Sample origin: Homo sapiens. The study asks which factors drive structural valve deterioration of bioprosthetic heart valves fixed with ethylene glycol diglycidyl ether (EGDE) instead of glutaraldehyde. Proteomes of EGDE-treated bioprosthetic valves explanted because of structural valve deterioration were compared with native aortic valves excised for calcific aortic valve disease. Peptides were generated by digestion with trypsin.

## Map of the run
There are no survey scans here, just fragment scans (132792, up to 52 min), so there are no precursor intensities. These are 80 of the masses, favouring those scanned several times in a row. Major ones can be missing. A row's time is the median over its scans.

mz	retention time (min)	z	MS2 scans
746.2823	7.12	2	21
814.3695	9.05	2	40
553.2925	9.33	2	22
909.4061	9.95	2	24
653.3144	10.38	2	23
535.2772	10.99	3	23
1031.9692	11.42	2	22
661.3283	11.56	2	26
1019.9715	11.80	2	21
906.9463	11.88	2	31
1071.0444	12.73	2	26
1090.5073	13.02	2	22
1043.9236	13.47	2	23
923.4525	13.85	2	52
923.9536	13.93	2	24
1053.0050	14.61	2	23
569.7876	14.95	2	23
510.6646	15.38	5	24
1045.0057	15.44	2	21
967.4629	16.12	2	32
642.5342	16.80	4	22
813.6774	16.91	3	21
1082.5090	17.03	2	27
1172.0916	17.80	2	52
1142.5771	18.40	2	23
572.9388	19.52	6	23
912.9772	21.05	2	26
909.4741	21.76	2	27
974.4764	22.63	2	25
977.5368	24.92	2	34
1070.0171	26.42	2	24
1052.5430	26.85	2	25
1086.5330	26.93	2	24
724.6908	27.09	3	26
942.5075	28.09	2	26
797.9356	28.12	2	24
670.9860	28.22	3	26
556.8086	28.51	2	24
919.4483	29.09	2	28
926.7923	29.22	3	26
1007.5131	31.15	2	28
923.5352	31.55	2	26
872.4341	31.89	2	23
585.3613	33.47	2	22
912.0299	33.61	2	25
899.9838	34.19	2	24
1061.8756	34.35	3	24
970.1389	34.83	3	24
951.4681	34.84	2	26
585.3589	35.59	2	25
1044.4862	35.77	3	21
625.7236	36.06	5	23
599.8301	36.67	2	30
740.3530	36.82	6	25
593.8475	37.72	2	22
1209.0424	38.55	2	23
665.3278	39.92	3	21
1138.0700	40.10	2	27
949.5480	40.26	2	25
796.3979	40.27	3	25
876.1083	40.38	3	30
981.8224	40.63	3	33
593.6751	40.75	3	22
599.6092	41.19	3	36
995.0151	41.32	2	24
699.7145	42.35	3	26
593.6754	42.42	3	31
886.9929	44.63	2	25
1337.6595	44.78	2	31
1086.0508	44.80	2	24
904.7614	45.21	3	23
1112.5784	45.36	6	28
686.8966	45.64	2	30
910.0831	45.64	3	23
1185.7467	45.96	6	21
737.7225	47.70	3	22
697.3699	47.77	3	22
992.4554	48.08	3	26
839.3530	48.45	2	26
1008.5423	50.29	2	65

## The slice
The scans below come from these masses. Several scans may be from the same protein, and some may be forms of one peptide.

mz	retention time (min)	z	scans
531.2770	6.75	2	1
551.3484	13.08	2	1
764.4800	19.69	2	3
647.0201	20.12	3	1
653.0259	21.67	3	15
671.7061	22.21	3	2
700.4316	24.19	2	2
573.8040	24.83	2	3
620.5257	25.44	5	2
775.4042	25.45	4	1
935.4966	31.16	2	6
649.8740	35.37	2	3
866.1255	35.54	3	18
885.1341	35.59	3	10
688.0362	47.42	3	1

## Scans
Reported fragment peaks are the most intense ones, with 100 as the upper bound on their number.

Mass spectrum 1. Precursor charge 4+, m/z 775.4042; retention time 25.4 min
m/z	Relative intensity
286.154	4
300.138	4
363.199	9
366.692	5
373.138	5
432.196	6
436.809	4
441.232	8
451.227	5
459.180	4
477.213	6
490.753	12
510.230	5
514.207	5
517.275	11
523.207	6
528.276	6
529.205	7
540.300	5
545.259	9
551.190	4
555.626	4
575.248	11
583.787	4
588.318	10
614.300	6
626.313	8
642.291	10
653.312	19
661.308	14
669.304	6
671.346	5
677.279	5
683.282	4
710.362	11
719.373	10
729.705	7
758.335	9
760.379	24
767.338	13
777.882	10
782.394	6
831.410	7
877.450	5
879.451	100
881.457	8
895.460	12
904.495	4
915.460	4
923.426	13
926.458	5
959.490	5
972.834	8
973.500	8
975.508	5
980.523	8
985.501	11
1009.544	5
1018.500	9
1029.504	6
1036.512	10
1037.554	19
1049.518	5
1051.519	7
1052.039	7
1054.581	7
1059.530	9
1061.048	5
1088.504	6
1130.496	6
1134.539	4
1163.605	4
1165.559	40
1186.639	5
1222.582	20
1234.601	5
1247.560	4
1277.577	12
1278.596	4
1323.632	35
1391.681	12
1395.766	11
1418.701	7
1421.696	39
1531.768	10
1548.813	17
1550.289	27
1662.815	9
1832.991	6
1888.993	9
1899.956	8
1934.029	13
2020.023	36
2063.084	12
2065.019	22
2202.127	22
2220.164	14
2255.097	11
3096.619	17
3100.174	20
Peptide candidates:
1) ALSDHHVYLEGTLLKPNMVTPGHAC[Carbamidomethyl]PIK (0.99)
Protein: Fructose-bisphosphate aldolase C (ALDOC, P09972)
Peak identities:
286.154	y5-NH3++
363.199	y6++
490.753	y9++
517.275	y4
523.207	internal PGHAC[Carbamidomethyl]
588.318	y5
653.312	b12-H2O++
661.308	b6
760.379	b7
782.394	y7
879.451	y8
923.426	b8
1018.500	b9-H2O
1036.512	b9
1165.559	b10
1222.582	b11
1323.632	b12
1418.701	b13-H2O
1421.696	y13
1531.768	b14-H2O
1888.993	b17
1934.029	y18
2020.023	b18
2063.084	y19
2202.127	b20-H2O
2220.164	b20

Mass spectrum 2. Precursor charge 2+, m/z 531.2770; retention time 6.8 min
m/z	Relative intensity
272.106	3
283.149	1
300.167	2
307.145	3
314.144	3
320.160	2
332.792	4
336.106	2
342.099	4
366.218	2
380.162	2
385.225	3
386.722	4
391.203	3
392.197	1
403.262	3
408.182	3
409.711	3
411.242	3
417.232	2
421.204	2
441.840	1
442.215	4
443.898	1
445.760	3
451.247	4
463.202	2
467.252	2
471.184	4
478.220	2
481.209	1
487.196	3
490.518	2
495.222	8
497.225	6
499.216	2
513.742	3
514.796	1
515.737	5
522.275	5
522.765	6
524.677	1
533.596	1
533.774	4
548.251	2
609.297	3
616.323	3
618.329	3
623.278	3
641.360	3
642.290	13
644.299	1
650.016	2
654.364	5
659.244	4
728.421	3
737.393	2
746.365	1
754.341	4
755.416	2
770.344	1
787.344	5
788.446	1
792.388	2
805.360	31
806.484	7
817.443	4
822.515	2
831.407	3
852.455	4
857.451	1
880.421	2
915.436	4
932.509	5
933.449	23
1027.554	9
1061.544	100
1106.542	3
Peptide candidates:
1) KKYFSTC[Carbamidomethyl]K (0.99)
Protein: Periostin (POSTN, Q15063)
Peak identities:
307.145	y2
495.222	y4
499.216	internal YFST
522.275	parent-H2O++
522.765	parent-NH3++
642.290	y5
654.364	b5
737.393	b6-H2O
755.416	b6
787.344	y6-H2O
805.360	y6
915.436	b7
933.449	y7
1061.544	parent

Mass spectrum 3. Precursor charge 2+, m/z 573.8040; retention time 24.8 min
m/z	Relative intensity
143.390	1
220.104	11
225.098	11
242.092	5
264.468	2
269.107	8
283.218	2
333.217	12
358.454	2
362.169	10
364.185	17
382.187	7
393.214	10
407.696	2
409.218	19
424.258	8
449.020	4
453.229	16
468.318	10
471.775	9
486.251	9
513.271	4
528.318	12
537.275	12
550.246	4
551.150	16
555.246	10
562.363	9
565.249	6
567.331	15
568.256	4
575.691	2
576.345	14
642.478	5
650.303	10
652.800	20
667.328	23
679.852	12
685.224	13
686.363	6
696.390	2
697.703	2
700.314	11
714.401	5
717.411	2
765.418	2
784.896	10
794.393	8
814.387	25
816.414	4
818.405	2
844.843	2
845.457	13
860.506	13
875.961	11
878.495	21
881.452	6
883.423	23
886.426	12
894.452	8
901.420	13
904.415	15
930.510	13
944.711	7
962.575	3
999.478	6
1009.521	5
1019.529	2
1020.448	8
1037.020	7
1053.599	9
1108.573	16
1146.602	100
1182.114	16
Peptide candidates:
1) HMLADVFSVK (0.99)
Protein: Translin-associated protein X (TSNAX, Q99598)
Peak identities:
269.107	b2
333.217	y3
362.169	internal DVF
364.185	b3-H2O
382.187	b3
407.696	b7++
453.229	b4
550.246	b5-H2O
568.256	b5
667.328	b6
765.418	y7
814.387	b7
878.495	y8
883.423	b8-H2O
901.420	b8
1009.521	y9
1146.602	parent

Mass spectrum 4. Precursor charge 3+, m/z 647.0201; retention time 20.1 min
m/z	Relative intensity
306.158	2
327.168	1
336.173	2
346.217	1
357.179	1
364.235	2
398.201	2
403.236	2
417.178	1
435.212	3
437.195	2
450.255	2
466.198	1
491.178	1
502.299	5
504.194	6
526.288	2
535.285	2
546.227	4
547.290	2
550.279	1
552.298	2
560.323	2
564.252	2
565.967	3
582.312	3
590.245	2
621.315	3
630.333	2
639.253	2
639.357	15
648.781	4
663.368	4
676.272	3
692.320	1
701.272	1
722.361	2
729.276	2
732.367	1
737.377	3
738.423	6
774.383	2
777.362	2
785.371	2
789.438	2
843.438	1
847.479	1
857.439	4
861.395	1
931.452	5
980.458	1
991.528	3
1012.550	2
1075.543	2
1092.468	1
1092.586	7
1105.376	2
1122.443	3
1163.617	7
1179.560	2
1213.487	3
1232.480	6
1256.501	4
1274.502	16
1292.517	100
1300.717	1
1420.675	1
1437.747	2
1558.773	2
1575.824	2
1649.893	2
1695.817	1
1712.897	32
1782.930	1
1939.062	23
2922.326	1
Peptide candidates:
1) IIHGNQIATN[Ammonia-loss]GVVHVIDR (0.70)
Protein: Periostin (POSTN, Q15063), if the peptide is right
Peak identities:
346.217	b3-H2O
364.235	b3
403.236	y3
502.299	y4
582.312	y11++
630.333	y12-NH3++
639.357	y5
663.368	b6
738.423	y6
847.479	b8
991.528	y9
1075.543	y10-NH3
1092.586	y10
1163.617	y11
1300.717	b13
1437.747	b14
1558.773	y15-NH3
1575.824	y15
1649.893	b16
1712.897	y16
1939.062	parent

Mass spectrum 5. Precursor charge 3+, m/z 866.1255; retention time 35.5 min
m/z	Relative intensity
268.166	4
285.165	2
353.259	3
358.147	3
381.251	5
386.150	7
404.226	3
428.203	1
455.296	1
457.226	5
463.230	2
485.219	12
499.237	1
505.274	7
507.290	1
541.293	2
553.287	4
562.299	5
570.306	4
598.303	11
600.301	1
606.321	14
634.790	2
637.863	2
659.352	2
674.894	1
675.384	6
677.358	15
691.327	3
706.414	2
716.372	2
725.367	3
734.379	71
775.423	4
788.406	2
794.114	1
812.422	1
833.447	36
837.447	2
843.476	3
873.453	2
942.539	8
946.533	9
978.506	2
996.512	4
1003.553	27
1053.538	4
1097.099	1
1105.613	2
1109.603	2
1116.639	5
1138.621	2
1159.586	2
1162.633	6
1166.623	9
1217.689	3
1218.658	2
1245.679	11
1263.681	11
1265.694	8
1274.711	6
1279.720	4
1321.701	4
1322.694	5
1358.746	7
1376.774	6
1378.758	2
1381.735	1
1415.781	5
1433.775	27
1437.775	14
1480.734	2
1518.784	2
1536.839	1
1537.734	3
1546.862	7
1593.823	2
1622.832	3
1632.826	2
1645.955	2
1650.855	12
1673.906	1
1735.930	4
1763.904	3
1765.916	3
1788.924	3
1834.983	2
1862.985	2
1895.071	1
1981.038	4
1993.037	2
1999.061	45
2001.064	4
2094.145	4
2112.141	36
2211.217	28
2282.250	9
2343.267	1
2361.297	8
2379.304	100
Peptide candidates:
1) GC[Carbamidomethyl]PAVLPIDHVYGTLGIVGATTTQR (0.99)
Protein: Periostin (POSTN, Q15063)
Peak identities:
268.166	internal PAV
285.165	y2-H2O
381.251	internal PAVL
386.150	b4
404.226	y3
457.226	a5
463.230	internal PIDH
485.219	b5
505.274	y4
562.299	internal PIDHV
570.306	a6
598.303	b6
606.321	y5
637.863	y13++
659.352	y6-H2O
677.358	y6
716.372	y7-H2O
725.367	internal PIDHVY
734.379	y7
788.406	b15-H2O++
833.447	y8
837.447	y16++
873.453	b17-H2O++
946.533	y9
1003.553	y10
1097.099	y21-H2O++
1116.639	y11
1159.586	b11
1217.689	y12
1274.711	y13
1437.775	y14
1480.734	b14
1536.839	y15
1593.823	b15
1632.826	b16-H2O
1673.906	y16
1735.930	a17
1763.904	b17
1788.924	y17
1834.983	a18
1862.985	b18
1981.038	y19-H2O
1999.061	y19
2094.145	y20-H2O
2112.141	y20
2211.217	y21
2282.250	y22
2361.297	y23-H2O
2379.304	y23

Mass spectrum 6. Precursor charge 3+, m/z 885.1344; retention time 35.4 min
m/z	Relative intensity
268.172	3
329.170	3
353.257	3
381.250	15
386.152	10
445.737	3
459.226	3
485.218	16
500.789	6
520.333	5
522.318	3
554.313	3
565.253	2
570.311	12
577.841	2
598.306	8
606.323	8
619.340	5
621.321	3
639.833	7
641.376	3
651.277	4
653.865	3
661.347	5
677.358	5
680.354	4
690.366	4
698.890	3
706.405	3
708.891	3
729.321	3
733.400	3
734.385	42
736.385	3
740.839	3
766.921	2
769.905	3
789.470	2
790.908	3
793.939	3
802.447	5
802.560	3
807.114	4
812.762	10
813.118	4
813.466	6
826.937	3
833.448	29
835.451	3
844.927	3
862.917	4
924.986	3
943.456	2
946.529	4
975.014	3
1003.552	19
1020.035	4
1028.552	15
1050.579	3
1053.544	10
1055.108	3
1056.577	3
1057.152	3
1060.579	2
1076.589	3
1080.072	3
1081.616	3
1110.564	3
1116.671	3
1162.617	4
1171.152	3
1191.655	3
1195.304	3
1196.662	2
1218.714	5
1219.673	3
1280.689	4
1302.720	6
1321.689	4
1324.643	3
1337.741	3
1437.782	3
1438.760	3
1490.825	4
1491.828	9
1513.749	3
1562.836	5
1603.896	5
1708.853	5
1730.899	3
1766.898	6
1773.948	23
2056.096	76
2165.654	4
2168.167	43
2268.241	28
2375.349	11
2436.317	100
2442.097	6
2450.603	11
Against scan 5, the neutral mass is about 57.03 Da heavier. Recurring here: that scan's b6, y5, y6, y7, y8, y9, y10 and y14. Shifted by that mass: that scan's y16 to 1730.899, y19 to 2056.096, y21 to 2268.241, y23 to 2436.317.
Peptide candidates:
1) GC[Carbamidomethyl]PAVLPIDH[Carbamidomethyl]VYGTLGIVGATTTQR (0.55)
2) GC[Carbamidomethyl]PAVLPID[Carbamidomethyl]HVYGTLGIVGATTTQR (0.15)
These differ only in where the modification sits.
Protein: Periostin (POSTN, Q15063), if the peptide is right
Peak identities (top candidate):
381.250	internal PAVL
386.152	b4
485.218	b5
570.311	a6
598.306	b6
606.323	y5
677.358	y6
734.385	y7
833.448	y8
946.529	y9
1003.552	y10
1020.035	y19-NH3++
1028.552	y19++
1076.589	y20-NH3++
1437.782	y14
1730.899	y16
2056.096	y19
2268.241	y21
2436.317	y23

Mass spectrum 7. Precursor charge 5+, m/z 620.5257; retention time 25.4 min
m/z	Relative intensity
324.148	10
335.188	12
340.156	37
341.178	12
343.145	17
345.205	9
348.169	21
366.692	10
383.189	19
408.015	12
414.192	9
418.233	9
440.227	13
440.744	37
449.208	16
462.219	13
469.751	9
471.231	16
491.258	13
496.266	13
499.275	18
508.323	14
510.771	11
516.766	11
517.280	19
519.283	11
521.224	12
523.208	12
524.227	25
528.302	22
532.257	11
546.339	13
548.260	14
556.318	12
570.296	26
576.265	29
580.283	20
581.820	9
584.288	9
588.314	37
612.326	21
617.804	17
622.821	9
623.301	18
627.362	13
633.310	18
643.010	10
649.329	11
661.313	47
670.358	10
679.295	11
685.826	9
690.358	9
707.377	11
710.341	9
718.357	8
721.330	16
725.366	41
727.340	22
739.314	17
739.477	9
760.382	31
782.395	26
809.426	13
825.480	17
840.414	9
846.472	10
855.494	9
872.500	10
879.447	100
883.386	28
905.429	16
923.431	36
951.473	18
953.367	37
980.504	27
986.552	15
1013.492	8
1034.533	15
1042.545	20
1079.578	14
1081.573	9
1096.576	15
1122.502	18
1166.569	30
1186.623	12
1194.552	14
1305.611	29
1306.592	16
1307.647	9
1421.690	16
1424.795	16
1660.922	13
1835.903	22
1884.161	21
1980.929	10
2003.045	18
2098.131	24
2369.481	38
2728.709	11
Same neutral mass as scan 1, at another charge and at about the same time. The peaks in common include that scan's b6, b7, b8, y4, y5, y7, y8 and y13.
Peptide candidates:
1) ALSDHHVYLEGTLLKPNMVTPGHAC[Carbamidomethyl]PIK (0.90)
Protein: Fructose-bisphosphate aldolase C (ALDOC, P09972)
Peak identities:
343.145	internal PNM
383.189	y7-NH3++
440.227	y8++
462.219	b8++
517.280	y4
523.208	internal PGHAC[Carbamidomethyl]
588.314	y5
633.310	a6
661.313	b6
725.366	y6
760.382	b7
782.395	y7
879.447	y8
905.429	b8-H2O
923.431	b8
980.504	y9
1079.578	y10
1305.611	b12-H2O
1307.647	y12-NH3
1421.690	y13

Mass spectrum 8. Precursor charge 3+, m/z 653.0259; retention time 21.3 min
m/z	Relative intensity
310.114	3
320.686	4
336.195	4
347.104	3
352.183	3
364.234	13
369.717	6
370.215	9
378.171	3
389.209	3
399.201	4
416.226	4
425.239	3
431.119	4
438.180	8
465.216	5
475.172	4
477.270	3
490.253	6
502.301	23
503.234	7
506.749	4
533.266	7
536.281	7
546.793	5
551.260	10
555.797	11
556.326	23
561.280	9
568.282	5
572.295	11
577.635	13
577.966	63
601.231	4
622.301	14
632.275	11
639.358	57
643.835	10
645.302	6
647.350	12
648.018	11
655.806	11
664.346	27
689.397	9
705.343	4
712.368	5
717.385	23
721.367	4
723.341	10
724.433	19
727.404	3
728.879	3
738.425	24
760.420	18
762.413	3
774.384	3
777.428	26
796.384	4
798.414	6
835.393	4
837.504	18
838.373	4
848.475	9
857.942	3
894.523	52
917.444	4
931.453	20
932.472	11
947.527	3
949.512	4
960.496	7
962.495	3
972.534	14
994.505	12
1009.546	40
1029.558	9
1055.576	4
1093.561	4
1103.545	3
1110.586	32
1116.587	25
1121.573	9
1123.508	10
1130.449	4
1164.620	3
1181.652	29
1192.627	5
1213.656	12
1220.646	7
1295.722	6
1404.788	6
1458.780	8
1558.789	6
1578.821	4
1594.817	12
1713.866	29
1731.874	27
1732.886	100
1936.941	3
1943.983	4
Peptide candidates:
1) IIHGN[Deamidated]QIATNGVVHVIDR (0.85)
2) IIHGNQIATN[Deamidated]GVVHVIDR (0.10)
These differ only in where the modification sits.
Protein: Periostin (POSTN, Q15063)
Peak identities (top candidate):
310.114	internal HGN[Deamidated]
364.234	b3
369.717	y6++
389.209	b7++
416.226	b8-NH3++
502.301	y4
536.281	b5
546.793	y10-NH3++
577.635	y16+++
639.358	y5
647.350	parent-NH3+++
664.346	b6
738.425	y6
777.428	b7
837.504	y7
848.475	b8
894.523	y8
932.472	b9-NH3
949.512	b9
1103.545	b11-NH3
1713.866	y16-NH3

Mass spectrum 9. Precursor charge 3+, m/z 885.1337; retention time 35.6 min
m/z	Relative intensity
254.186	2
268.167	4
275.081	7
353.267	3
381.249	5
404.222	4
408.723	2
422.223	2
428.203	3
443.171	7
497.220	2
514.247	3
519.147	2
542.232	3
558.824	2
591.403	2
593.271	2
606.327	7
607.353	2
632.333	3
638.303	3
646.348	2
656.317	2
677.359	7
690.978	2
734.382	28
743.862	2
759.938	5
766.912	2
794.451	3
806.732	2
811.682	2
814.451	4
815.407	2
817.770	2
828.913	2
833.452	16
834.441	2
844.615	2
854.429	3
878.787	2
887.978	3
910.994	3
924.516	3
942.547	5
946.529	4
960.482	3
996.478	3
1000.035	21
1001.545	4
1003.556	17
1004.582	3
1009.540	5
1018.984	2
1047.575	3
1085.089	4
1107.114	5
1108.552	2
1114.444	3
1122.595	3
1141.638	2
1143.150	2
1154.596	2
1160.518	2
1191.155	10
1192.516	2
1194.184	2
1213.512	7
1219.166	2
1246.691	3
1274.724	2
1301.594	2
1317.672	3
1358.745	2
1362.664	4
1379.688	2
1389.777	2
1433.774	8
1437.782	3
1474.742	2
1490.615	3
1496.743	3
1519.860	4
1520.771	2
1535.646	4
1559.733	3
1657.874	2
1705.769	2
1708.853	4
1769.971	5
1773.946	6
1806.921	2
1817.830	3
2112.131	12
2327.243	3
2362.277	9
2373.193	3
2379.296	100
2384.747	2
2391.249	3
Against scan 5, this peptide measures about 57.02 Da heavier. Recurring here: that scan's y7, y8, y9, y10, y13, y14, y20 and y23. Moved by the same mass: scan 5's b4 to 443.171, b5 to 542.232.
Peptide candidates:
1) [Carbamidomethyl]-GC[Carbamidomethyl]PAVLPIDHVYGTLGIVGATTTQR (0.90)
Protein: Periostin (POSTN, Q15063)
Peak identities:
268.167	internal PAV
275.081	b2
381.249	internal PAVL
404.222	y3
443.171	b4
514.247	a5
542.232	b5
558.824	y11++
606.327	y5
677.359	y6
734.382	y7
833.452	y8
854.429	b16++
946.529	y9
1000.035	y19++
1003.556	y10
1047.575	y20-H2O++
1141.638	y22++
1274.724	y13
1379.688	b12
1437.782	y14
2112.131	y20
2362.277	y23-NH3
2379.296	y23

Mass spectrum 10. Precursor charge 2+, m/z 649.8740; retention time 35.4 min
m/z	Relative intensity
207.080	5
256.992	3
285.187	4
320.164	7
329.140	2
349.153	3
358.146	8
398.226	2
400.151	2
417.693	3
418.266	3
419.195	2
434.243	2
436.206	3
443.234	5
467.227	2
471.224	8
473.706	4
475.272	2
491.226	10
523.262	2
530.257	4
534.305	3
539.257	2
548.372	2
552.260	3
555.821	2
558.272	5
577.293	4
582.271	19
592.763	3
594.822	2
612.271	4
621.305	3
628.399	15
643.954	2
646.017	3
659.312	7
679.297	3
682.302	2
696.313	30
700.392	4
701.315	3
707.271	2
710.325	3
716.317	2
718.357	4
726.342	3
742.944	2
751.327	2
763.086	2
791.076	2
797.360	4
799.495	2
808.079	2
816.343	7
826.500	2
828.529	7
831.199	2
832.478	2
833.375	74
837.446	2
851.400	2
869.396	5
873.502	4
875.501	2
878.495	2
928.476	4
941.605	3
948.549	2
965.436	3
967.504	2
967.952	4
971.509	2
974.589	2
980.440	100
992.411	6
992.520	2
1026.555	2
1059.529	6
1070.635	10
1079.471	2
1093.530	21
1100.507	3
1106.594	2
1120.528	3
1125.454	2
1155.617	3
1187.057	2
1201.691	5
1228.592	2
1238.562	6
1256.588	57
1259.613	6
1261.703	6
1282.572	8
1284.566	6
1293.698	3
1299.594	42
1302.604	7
Peptide candidates:
1) PMEISLPIALSK (0.45)
Protein: Leukotriene A-4 hydrolase (LTA4H, P09960), if the peptide is right
Peak identities:
358.146	b3
418.266	y4
443.234	a4
471.224	b4
628.399	y6
828.529	y8
941.605	y9
1070.635	y10
1201.691	y11

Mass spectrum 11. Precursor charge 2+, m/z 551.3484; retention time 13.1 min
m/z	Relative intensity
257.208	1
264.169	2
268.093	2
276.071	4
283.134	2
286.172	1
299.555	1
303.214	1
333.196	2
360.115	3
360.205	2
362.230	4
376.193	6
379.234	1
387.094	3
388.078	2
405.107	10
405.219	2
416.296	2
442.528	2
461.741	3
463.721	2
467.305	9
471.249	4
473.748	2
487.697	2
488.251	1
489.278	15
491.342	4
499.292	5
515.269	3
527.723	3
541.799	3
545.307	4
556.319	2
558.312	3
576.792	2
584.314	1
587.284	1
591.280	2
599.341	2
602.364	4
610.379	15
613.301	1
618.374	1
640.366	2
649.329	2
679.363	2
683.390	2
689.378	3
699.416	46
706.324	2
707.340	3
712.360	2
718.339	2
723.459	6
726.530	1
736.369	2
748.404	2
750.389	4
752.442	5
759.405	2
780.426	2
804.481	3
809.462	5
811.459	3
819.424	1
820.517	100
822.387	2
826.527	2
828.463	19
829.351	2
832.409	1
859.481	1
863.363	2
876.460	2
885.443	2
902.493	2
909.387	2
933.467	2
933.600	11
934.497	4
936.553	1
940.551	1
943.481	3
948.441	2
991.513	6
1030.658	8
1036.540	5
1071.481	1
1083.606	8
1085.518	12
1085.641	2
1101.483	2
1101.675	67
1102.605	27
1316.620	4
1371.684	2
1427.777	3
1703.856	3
Peptide candidates:
1) APLPLGHIKR (0.99)
Protein: Leukotriene A-4 hydrolase (LTA4H, P09960)
Peak identities:
264.169	b3-H2O
303.214	y2
362.230	y6++
379.234	b4
416.296	y3
467.305	y8++
610.379	y5
723.459	y6
820.517	y7
933.600	y8
1030.658	y9
Probably co-isolated: C[Carbamidomethyl]DEPILSNR [z=2] - y3 376.193, b3 405.107, y4 489.278, y5 602.364, y6 699.416, y7 828.463, y8 943.481

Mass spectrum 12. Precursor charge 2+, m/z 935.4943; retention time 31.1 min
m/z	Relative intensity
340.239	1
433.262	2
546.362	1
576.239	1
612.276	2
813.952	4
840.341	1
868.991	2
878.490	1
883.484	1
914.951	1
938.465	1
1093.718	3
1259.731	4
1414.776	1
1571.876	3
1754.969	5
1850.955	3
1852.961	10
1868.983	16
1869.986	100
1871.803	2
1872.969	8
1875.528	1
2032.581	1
Peptide candidates:
1) DQGPNVC[Carbamidomethyl]ALQQILGTKK (0.90)
Protein: Periostin (POSTN, Q15063)
Peak identities:
546.362	y5
813.952	y15++
868.991	y16-H2O++
1259.731	y11
1754.969	y16
1869.986	parent

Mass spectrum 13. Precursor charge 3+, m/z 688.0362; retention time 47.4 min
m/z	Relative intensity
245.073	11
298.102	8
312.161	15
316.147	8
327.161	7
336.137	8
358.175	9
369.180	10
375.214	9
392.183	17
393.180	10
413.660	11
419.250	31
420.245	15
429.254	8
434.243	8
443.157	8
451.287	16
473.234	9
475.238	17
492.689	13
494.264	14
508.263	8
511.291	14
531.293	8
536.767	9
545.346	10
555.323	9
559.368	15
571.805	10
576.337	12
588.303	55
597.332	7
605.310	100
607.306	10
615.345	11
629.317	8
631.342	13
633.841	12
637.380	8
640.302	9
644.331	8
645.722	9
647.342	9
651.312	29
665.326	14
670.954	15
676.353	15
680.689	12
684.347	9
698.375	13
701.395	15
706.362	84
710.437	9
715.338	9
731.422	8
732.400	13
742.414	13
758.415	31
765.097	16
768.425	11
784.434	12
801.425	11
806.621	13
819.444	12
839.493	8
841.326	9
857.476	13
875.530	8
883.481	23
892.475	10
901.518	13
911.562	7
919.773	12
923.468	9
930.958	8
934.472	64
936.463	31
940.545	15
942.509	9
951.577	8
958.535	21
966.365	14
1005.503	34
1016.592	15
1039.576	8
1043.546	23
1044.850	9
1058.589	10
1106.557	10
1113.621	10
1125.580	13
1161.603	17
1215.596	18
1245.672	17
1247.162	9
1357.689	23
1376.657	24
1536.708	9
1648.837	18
Peptide candidates:
1) VTPVDYLLGVADLTGELMR (0.90)
Protein: Translin-associated protein X (TSNAX, Q99598)
Peak identities:
392.183	internal DYL
419.250	y3
494.264	b5-H2O
605.310	y5
701.395	internal PVDYLL
706.362	y6
801.425	y7-H2O
819.444	y7
901.518	b8
934.472	y8
958.535	b9
1005.503	y9
1039.576	b10-H2O
1161.603	y11
1648.837	y15-NH3

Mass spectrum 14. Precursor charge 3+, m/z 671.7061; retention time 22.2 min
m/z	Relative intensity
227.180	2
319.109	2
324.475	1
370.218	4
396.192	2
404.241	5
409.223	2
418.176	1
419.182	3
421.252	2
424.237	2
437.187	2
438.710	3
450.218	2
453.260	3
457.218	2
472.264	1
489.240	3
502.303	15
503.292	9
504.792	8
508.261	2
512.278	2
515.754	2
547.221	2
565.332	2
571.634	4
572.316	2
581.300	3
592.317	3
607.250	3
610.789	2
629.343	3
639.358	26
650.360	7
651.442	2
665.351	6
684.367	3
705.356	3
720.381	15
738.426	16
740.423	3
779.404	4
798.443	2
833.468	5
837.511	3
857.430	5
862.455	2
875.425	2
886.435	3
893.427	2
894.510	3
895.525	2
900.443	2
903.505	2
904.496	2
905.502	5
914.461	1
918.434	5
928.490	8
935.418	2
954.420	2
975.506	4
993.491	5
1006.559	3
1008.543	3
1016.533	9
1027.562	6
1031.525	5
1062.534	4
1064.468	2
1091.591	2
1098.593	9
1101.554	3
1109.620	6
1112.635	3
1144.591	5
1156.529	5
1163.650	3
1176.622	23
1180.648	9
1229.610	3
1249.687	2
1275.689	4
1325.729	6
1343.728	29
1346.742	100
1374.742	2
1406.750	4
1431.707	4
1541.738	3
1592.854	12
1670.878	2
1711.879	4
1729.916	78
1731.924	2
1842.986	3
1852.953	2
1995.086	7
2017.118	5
Compared with scan 8, this peptide measures about 56.04 Da heavier. The peaks in common include that scan's y4, y5, y6 and y8. Shifted by that mass: that scan's b5 to 592.317, b6 to 720.381, b7 to 833.468, b8 to 904.496.
Peptide candidates:
1) [Carbamidomethyl]-IIHGNQIATNGVVHVIDR (0.50)
2) IIH[Carbamidomethyl]GNQIATNGVVHVIDR (0.35)
These differ only in where the modification sits.
Protein: Periostin (POSTN, Q15063)
Peak identities (top candidate):
421.252	b3
437.187	internal HGNQ
502.303	y4
504.792	y9++
592.317	b5
629.343	b12-H2O++
639.358	y5
720.381	b6
738.426	y6
833.468	b7
894.510	y8
904.496	b8
1008.543	y9
1091.591	y10-H2O
1109.620	y10
1176.622	b11
1180.648	y11
1275.689	b12
1374.742	b13
1592.854	y15
1711.879	y16-H2O
1729.916	y16
1842.986	y17

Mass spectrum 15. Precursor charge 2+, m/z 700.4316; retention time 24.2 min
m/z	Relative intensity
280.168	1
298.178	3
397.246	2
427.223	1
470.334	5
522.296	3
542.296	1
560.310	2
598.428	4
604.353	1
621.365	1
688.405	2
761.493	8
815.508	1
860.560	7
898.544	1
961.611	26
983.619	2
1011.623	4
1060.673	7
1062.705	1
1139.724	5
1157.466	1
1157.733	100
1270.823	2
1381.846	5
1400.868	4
Peptide candidates:
1) EIPVTVYKPIIK (0.99)
Protein: a variant or close relative of Periostin (POSTN, Q15063)
Peak identities:
280.168	internal PVT-H2O
298.178	internal PVT
397.246	internal PVTV
470.334	y4
522.296	b5-H2O
560.310	internal PVTVY
598.428	y5
621.365	b6-H2O
688.405	internal PVTVYK
761.493	y6
860.560	y7
961.611	y8
1060.673	y9
1139.724	y10-H2O
1157.733	y10
1270.823	y11

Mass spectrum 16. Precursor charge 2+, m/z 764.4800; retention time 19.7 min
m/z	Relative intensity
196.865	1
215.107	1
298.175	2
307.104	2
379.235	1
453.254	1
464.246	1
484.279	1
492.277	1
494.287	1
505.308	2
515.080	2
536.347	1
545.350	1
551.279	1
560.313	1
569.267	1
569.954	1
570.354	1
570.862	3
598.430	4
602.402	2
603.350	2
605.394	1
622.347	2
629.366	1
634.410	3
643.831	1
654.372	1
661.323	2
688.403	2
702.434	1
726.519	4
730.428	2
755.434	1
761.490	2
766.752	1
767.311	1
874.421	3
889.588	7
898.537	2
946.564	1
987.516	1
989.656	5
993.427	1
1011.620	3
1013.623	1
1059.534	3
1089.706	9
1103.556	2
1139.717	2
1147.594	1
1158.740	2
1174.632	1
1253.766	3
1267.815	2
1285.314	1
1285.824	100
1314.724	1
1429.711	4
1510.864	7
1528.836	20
Relative to scan 15, the neutral mass is about 128.10 Da heavier. Moved by the same mass: that scan's y4 to 598.430 (y5 here), y5 to 726.519 (y6 here), y6 to 889.588 (y7 here), y8 to 1089.706 (y9 here), y10 to 1285.824 (y11 here).
Peptide candidates:
1) EIPVTVYKPIIKK (0.99)
Protein: a variant or close relative of Periostin (POSTN, Q15063)
Peak identities:
298.175	internal PVT
536.347	y9-H2O++
545.350	y9++
598.430	y5
634.410	y11-H2O++
688.403	internal PVTVYK
726.519	y6
889.588	y7
1089.706	y9
1267.815	y11-H2O
1285.824	y11

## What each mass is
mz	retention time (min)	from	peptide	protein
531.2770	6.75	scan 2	KKYFSTC[Carbamidomethyl]K	POSTN
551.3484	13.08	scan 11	APLPLGHIKR	LTA4H
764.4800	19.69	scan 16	EIPVTVYKPIIKK	a variant or close relative of POSTN
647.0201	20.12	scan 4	IIHGNQIATN[Ammonia-loss]GVVHVIDR (uncertain)	POSTN, if the peptide is right
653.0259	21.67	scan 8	IIHGN[Deamidated]QIATNGVVHVIDR (site uncertain)	POSTN
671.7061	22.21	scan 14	[Carbamidomethyl]-IIHGNQIATNGVVHVIDR (site uncertain)	POSTN
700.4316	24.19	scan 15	EIPVTVYKPIIK	a variant or close relative of POSTN
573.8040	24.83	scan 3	HMLADVFSVK	TSNAX
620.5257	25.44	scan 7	ALSDHHVYLEGTLLKPNMVTPGHAC[Carbamidomethyl]PIK	ALDOC
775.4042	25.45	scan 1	ALSDHHVYLEGTLLKPNMVTPGHAC[Carbamidomethyl]PIK	ALDOC
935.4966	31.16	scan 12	DQGPNVC[Carbamidomethyl]ALQQILGTKK	POSTN
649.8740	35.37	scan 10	PMEISLPIALSK (only a guess)	LTA4H, if the peptide is right
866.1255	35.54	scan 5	GC[Carbamidomethyl]PAVLPIDHVYGTLGIVGATTTQR	POSTN
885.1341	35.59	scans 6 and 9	[Carbamidomethyl]-GC[Carbamidomethyl]PAVLPIDHVYGTLGIVGATTTQR	POSTN
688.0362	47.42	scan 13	VTPVDYLLGVADLTGELMR	TSNAX

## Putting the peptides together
- Scans 2, 5, 8, 9, 12, 14, 15 and 16: 6 peptides of Periostin (POSTN, Q15063) or of its close relatives. Scans 4 and 6 may belong here too.
- Scans 3 and 13: 2 peptides of Translin-associated protein X (TSNAX, Q99598). These scans cover residues 182-200 and 270-279 of its 290 residues.